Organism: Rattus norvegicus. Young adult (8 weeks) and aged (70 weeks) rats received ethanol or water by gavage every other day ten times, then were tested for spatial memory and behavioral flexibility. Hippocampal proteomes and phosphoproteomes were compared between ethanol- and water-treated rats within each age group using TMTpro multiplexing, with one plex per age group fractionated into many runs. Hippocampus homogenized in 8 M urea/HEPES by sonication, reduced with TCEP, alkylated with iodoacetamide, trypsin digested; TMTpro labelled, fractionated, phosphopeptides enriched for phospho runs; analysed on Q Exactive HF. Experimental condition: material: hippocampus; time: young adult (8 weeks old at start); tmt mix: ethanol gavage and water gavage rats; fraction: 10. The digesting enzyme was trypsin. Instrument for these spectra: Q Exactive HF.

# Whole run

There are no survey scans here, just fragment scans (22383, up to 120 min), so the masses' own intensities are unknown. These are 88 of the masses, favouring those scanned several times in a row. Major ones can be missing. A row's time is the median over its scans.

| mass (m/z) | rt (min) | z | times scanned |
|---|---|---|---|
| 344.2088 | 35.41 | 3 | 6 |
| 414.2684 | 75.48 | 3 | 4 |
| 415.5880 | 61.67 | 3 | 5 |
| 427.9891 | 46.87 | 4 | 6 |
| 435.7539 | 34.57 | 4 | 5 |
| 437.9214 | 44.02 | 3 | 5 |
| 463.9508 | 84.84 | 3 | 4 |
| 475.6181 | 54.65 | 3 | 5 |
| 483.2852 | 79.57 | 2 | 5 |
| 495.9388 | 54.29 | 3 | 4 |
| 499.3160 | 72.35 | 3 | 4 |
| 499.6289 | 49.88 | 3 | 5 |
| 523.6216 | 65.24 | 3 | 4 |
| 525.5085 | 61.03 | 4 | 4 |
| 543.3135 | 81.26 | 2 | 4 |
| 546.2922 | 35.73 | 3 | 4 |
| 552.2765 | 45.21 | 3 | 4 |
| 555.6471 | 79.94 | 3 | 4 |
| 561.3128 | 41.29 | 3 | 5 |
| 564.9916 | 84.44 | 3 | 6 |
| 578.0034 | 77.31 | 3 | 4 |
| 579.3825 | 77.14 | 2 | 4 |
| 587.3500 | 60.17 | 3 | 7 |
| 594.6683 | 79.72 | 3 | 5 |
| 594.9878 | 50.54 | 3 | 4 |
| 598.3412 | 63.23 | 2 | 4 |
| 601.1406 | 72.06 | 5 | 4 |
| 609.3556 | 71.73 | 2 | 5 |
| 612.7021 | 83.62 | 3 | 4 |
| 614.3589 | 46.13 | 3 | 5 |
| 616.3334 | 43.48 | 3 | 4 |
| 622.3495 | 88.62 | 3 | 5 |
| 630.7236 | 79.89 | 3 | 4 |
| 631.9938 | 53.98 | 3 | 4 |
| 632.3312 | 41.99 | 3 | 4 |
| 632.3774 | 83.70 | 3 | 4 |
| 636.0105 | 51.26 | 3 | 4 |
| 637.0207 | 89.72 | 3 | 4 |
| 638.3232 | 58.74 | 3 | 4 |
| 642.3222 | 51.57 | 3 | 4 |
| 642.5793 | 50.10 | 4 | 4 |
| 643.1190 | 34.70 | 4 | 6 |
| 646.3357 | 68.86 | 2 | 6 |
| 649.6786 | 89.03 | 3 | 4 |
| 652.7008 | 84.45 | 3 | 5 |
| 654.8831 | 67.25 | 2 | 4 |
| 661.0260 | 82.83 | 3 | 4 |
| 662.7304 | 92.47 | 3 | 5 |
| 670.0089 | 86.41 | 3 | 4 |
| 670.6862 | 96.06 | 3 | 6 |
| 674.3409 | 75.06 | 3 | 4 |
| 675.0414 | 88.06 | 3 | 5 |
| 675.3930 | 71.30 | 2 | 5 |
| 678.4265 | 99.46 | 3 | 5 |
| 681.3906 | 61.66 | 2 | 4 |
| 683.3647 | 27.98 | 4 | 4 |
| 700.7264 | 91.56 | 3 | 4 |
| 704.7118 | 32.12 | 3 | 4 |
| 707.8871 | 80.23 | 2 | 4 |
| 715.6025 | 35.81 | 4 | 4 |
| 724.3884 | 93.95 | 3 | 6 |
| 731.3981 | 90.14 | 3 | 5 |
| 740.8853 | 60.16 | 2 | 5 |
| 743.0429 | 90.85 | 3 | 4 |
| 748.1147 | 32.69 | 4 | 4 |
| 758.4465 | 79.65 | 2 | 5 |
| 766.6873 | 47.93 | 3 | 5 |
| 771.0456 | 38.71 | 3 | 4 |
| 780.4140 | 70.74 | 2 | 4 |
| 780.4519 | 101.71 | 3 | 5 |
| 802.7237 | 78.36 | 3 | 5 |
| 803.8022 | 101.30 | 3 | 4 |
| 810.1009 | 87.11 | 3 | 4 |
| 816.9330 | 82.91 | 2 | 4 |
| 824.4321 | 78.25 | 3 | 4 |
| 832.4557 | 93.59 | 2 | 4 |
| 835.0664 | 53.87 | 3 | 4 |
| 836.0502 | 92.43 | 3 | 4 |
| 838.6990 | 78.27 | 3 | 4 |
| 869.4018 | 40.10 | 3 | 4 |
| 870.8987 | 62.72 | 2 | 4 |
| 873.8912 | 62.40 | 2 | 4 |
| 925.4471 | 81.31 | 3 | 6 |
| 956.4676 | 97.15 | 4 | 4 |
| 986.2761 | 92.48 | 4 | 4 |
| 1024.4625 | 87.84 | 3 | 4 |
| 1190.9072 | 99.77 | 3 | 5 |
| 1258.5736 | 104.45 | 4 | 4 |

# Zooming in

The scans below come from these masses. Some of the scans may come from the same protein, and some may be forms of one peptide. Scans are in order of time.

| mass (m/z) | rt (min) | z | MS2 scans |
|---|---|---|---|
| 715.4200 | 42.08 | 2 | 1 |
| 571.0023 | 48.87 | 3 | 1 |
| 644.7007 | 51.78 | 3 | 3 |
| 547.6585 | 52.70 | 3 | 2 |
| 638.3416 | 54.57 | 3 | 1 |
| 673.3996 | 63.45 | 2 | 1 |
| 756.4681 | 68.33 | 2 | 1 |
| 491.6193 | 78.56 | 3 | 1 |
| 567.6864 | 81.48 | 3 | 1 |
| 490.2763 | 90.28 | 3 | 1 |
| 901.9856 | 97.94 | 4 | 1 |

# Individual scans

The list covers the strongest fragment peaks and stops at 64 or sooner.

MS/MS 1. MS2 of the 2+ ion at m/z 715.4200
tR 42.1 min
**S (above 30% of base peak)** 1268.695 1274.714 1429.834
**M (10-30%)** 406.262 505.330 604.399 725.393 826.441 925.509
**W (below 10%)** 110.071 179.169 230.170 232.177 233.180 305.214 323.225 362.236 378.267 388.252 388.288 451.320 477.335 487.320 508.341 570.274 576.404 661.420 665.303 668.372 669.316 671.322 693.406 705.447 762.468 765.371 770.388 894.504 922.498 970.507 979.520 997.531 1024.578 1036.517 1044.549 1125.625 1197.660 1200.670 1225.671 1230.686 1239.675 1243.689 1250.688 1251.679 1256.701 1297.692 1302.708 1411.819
Shortlist:
1) [+304.2071]-TVVTGC[+57.0215]GK[+304.2071] (0.99)
From: CD151 antigen (Cd151, Q9QZA6)
Matched peaks:
451.320 → y1
508.341 → y2
668.372 → y3
725.393 → y4
826.441 → y5
925.509 → y6
1024.578 → y7
406.262 → b1
505.330 → b2
604.399 → b3
705.447 → b4
762.468 → b5
922.498 → b6
979.520 → b7
487.320 → b2-H2O
378.267 → a1
477.335 → a2
576.404 → a3
894.504 → a6
1429.834 → p
305.214 → intact tag

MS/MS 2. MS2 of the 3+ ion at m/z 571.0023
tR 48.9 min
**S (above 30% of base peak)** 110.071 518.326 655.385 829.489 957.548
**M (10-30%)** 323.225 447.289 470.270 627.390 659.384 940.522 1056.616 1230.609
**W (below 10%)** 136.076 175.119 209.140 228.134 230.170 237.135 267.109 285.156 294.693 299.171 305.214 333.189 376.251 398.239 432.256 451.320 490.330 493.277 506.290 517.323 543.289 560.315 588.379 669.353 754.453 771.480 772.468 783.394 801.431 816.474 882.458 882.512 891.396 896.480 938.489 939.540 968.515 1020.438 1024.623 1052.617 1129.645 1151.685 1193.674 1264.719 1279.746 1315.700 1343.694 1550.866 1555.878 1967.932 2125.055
Shortlist:
1) [+304.2071]-AAAHVQGLVQVASR (0.99)
From: Acyl-CoA-binding domain-containing protein 6 (Acbd6, Q5RJK8)
Matched peaks:
175.119 → y1
333.189 → y3
432.256 → y4
560.315 → y5
659.384 → y6
772.468 → y7
829.489 → y8
957.548 → y9
1056.616 → y10
1193.674 → y11
1264.719 → y12
376.251 → b1
447.289 → b2
518.326 → b3
655.385 → b4
754.453 → b5
882.512 → b6
939.540 → b7
470.270 → b7^2
1052.617 → b8
1151.685 → b9
1279.746 → b10
543.289 → y5-NH3
940.522 → y9-NH3
490.330 → a3
627.390 → a4
1024.623 → a8
209.140 → int. HV-CO
228.134 → int. VQ
237.135 → int. HV
285.156 → int. VQG
299.171 → int. QGL
398.239 → int. VQGL
110.071 → imm(H)
305.214 → intact tag
Likely also present: [+304.2071]-SNYNLPMHK[+304.2071] (3+, m/z 571.32): y1 451.320, b2 506.290, y2 588.379, b3 669.353, b4 783.394, y4 816.474, b5 896.480

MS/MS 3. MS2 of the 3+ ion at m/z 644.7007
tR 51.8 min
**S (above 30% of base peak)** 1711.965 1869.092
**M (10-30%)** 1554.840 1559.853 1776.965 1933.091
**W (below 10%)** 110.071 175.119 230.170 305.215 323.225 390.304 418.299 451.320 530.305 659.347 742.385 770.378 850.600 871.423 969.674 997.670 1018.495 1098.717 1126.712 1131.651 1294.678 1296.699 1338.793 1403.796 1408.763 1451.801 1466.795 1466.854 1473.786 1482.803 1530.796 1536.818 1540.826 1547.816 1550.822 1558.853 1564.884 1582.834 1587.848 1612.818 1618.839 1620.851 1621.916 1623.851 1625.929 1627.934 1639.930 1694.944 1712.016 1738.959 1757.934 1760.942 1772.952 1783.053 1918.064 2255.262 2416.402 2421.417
Shortlist:
1) [+304.2071]-IK[+304.2071]FEM[+15.9949]EQNLR (0.90)
From: Keratin, type I cytoskeletal 9 (KRT9, P35527, Homo sapiens) (or a close relative), a common contaminant
Matched peaks:
175.119 → y1
530.305 → y4
659.347 → y5
418.299 → b1
850.600 → b2
997.670 → b3
1126.712 → b4
742.385 → y6-CH4SO
871.423 → y7-CH4SO
1018.495 → y8-CH4SO
1338.793 → b6-CH4SO
1466.854 → b7-CH4SO
390.304 → a1
969.674 → a3
1098.717 → a4
305.215 → intact tag

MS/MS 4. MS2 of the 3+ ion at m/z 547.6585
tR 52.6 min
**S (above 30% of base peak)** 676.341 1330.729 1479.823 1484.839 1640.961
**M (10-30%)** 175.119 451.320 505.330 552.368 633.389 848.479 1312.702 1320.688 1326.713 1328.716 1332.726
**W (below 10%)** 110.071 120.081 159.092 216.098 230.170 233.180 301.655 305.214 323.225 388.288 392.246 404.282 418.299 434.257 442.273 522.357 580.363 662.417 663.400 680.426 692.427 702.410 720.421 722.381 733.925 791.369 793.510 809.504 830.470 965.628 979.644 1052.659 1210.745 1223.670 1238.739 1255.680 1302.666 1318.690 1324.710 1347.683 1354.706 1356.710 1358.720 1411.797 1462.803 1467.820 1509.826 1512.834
Shortlist:
1) [+304.2071]-LK[+304.2071]DSWVER (0.90)
From: Lanosterol 14-alpha demethylase (Cyp51a1, Q64654)
Matched peaks:
175.119 → y1
676.341 → y5
791.369 → y6
1223.670 → y7
418.299 → b1
965.628 → b3
1052.659 → b4
1238.739 → b5
733.925 → b7^2
1210.745 → a5
1640.961 → p
159.092 → imm(W)
305.214 → intact tag

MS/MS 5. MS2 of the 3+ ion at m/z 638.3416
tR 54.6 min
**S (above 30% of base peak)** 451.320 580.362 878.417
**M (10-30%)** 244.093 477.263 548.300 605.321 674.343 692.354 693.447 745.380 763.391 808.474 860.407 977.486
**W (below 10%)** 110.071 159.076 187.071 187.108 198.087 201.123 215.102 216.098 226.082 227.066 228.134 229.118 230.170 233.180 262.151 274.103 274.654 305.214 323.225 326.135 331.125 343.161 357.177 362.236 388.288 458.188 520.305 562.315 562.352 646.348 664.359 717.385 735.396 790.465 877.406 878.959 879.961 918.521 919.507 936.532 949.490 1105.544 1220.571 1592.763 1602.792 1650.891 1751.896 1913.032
Shortlist:
1) [+304.2071]-GDAGSADVQDLEK[+304.2071] (0.99)
From: Signal recognition particle receptor subunit beta (Q7TP24)
Matched peaks:
451.320 → y1
580.362 → y2
693.447 → y3
808.474 → y4
936.532 → y5
362.236 → b1
477.263 → b2
548.300 → b3
605.321 → b4
692.354 → b5
763.391 → b6
878.417 → b7
977.486 → b8
1105.544 → b9
1220.571 → b10
562.352 → y2-H2O
790.465 → y4-H2O
918.521 → y5-H2O
919.507 → y5-NH3
674.343 → b5-H2O
745.380 → b6-H2O
860.407 → b7-H2O
520.305 → a3
664.359 → a5
735.396 → a6
949.490 → a8
159.076 → int. SA
187.071 → int. DA
187.108 → int. DV-CO
198.087 → int. AGS-H2O
201.123 → int. DL-CO
215.102 → int. DV
216.098 → int. AGS
228.134 → int. VQ
229.118 → int. DL
244.093 → int. QD
274.103 → int. SAD
331.125 → int. DAGS
343.161 → int. DVQ
357.177 → int. QDL
458.188 → int. DVQD
305.214 → intact tag

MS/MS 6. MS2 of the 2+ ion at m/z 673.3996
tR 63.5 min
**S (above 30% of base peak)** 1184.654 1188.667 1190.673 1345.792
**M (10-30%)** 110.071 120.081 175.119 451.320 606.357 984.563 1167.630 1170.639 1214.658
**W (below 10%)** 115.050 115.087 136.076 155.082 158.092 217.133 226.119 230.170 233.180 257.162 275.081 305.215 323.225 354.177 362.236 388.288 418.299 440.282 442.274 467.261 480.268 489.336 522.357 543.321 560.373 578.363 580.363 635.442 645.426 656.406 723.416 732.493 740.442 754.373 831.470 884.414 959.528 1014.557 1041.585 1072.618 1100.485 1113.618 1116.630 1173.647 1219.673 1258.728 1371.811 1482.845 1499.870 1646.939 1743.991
Shortlist:
1) [+304.2071]-GPFPQQLVR (0.90)
From: Cadherin-4 (Cdh4, Q63149)
Matched peaks:
175.119 → y1
740.442 → y6
984.563 → y8
362.236 → b1
606.357 → b3
831.470 → b5
959.528 → b6
1072.618 → b7
158.092 → y1-NH3
257.162 → y2-NH3
723.416 → y6-NH3
578.363 → a3
1345.792 → p
120.081 → imm(F)
305.215 → intact tag

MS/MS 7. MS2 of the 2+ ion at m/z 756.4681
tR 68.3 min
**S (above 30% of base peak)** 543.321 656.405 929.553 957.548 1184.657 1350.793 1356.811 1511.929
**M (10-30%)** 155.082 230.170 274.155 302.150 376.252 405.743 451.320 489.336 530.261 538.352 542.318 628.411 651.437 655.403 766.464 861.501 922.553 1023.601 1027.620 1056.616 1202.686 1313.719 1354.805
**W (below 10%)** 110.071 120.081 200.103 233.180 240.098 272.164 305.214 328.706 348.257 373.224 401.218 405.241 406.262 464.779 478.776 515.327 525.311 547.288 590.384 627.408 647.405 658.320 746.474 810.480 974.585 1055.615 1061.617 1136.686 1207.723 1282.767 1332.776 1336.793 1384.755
Shortlist:
1) [+304.2071]-ALTGVDLSK[+304.2071] (0.99)
From: Flotillin-2 (Flot2, Q9Z2S9)
Matched peaks:
451.320 → y1
538.352 → y2
651.437 → y3
766.464 → y4
922.553 → y6
1023.601 → y7
1136.686 → y8
376.252 → b1
489.336 → b2
590.384 → b3
647.405 → b4
746.474 → b5
861.501 → b6
974.585 → b7
1061.617 → b8
348.257 → a1
1511.929 → p
305.214 → intact tag

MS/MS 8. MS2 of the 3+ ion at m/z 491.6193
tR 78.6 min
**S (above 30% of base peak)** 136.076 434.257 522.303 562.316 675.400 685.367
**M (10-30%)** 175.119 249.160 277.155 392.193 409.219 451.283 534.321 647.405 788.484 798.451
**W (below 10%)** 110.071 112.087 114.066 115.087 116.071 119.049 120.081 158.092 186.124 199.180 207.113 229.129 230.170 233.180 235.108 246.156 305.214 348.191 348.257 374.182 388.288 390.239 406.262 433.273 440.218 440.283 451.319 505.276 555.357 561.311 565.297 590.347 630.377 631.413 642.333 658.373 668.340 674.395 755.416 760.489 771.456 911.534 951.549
Shortlist:
1) [+304.2071]-EQLLYLYAR (0.99)
From: Acyl-CoA-binding domain-containing protein 6 (Acbd6, Q5RJK8)
Matched peaks:
175.119 → y1
246.156 → y2
409.219 → y3
522.303 → y4
685.367 → y5
798.451 → y6
911.534 → y7
434.257 → b1
562.316 → b2
675.400 → b3
788.484 → b4
951.549 → b5
158.092 → y1-NH3
229.129 → y2-NH3
392.193 → y3-NH3
505.276 → y4-NH3
668.340 → y5-NH3
658.373 → b3-NH3
771.456 → b4-NH3
406.262 → a1
534.321 → a2
647.405 → a3
760.489 → a4
207.113 → int. YA-CO
235.108 → int. YA
249.160 → int. LY-CO
277.155 → int. LY
348.191 → int. LYA
390.239 → int. LLY
440.218 → int. YLY
112.087 → imm(R-NH3)
136.076 → imm(Y)
305.214 → intact tag

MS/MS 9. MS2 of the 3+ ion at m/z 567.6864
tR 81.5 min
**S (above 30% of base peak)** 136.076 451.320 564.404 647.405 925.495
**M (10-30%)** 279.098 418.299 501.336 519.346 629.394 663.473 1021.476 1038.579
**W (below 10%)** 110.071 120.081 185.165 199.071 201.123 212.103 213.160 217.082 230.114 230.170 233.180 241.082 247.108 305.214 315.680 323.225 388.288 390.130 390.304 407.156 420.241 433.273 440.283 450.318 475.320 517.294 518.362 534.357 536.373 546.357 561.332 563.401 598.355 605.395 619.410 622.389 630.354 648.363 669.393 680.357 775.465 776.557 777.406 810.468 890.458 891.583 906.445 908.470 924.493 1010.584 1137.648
Shortlist:
1) [+304.2071]-LTQYDIVIK[+304.2071] (0.99)
From: Inter-alpha-trypsin inhibitor heavy chain H1 (Itih1, B2RYM3)
Matched peaks:
451.320 → y1
564.404 → y2
663.473 → y3
776.557 → y4
891.583 → y5
418.299 → b1
519.346 → b2
647.405 → b3
810.468 → b4
925.495 → b5
1038.579 → b6
1137.648 → b7
501.336 → b2-H2O
629.394 → b3-H2O
908.470 → b5-NH3
390.304 → a1
619.410 → a3
1010.584 → a6
185.165 → int. IV-CO
212.103 → int. TQ-H2O
213.160 → int. IV
230.114 → int. TQ
279.098 → int. YD
407.156 → int. QYD
136.076 → imm(Y)
305.214 → intact tag

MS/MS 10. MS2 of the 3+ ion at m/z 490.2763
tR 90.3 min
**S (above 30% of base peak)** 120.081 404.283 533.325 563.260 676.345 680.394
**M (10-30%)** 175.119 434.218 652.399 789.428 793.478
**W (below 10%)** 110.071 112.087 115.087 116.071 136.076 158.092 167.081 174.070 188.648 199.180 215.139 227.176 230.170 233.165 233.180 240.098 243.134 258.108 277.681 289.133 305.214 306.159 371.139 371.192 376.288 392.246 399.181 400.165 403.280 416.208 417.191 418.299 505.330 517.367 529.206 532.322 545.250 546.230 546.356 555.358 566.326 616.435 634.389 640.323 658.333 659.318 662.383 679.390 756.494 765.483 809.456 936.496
Shortlist:
1) [+304.2071]-VEFILEQMR (0.99)
From: 26S proteasome non-ATPase regulatory subunit 12 (Psmd12, Q5XIC6)
Matched peaks:
175.119 → y1
306.159 → y2
434.218 → y3
563.260 → y4
676.345 → y5
789.428 → y6
936.496 → y7
404.283 → b1
533.325 → b2
680.394 → b3
793.478 → b4
158.092 → y1-NH3
289.133 → y2-NH3
416.208 → y3-H2O
417.191 → y3-NH3
545.250 → y4-H2O
546.230 → y4-NH3
658.333 → y5-H2O
659.318 → y5-NH3
662.383 → b3-H2O
376.288 → a1
505.330 → a2
652.399 → a3
765.483 → a4
199.180 → int. IL-CO
215.139 → int. LE-CO
227.176 → int. IL
240.098 → int. EQ-H2O
243.134 → int. LE
258.108 → int. EQ
371.192 → int. LEQ
112.087 → imm(R-NH3)
120.081 → imm(F)
305.214 → intact tag

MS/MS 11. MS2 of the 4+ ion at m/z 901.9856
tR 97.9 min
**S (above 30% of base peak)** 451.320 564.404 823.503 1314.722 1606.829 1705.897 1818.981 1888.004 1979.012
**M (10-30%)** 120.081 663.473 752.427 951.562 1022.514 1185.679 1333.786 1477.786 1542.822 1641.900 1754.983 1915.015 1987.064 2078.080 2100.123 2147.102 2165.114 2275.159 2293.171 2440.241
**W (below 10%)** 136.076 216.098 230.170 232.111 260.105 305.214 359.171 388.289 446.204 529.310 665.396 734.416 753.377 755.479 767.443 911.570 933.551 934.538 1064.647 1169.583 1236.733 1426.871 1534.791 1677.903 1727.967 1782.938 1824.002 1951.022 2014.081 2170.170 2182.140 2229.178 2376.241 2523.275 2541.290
Shortlist:
1) [+304.2071]-SVM[+15.9949]DK[+304.2071]EYEVLC[+57.0215]VSQFTLQC[+57.0215]VLK[+304.2071] (0.99)
From: D-aminoacyl-tRNA deacylase (Dtd1, B0K014)
Matched peaks:
451.320 → y1
564.404 → y2
663.473 → y3
823.503 → y4
951.562 → y5
1064.647 → y6
753.377 → b4
1185.679 → b5
1314.722 → b6
1477.786 → b7
1606.829 → b8
1705.897 → b9
1818.981 → b10
1979.012 → b11
2078.080 → b12
2165.114 → b13
2293.171 → b14
2440.241 → b15
2541.290 → b16
934.538 → y5-NH3
1542.822 → b8-CH4SO
1641.900 → b9-CH4SO
1754.983 → b10-CH4SO
1915.015 → b11-CH4SO
2014.081 → b12-CH4SO
2147.102 → b13-H2O
2229.178 → b14-CH4SO
2275.159 → b14-H2O
2376.241 → b15-CH4SO
2523.275 → b16-H2O
1677.903 → a9
1951.022 → a11
216.098 → int. SQ
232.111 → int. C[+57.0215]V-CO
260.105 → int. C[+57.0215]V
120.081 → imm(F)
136.076 → imm(Y)
305.214 → intact tag

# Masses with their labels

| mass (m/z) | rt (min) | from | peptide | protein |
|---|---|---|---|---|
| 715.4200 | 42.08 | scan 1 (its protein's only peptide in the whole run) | [+304.2071]-TVVTGC[+57.0215]GK[+304.2071] | Cd151 (rests on one peptide) |
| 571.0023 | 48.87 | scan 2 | [+304.2071]-AAAHVQGLVQVASR | Acbd6 |
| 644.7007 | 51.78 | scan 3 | [+304.2071]-IK[+304.2071]FEM[+15.9949]EQNLR | KRT9 of Homo sapiens (or a close relative), a contaminant |
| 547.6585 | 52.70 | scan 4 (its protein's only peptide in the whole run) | [+304.2071]-LK[+304.2071]DSWVER | Cyp51a1 (rests on one peptide) |
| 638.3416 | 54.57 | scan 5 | [+304.2071]-GDAGSADVQDLEK[+304.2071] | Signal recognition particle receptor subunit beta (Q7TP24) |
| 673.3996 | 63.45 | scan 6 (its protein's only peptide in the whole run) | [+304.2071]-GPFPQQLVR | Cdh4 (rests on one peptide) |
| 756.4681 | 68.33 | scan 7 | [+304.2071]-ALTGVDLSK[+304.2071] | Flot2 |
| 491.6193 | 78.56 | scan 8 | [+304.2071]-EQLLYLYAR | Acbd6 |
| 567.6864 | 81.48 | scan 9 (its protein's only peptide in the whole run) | [+304.2071]-LTQYDIVIK[+304.2071] | Itih1 (rests on one peptide) |
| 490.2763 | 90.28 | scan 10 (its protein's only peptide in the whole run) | [+304.2071]-VEFILEQMR | Psmd12 (rests on one peptide) |
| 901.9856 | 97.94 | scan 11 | [+304.2071]-SVM[+15.9949]DK[+304.2071]EYEVLC[+57.0215]VSQFTLQC[+57.0215]VLK[+304.2071] | Dtd1 |

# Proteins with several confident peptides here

- Scans 2 and 8: 2 peptides of Acyl-CoA-binding domain-containing protein 6 (Acbd6, Q5RJK8). These scans cover residues 49-71 of its 282 residues.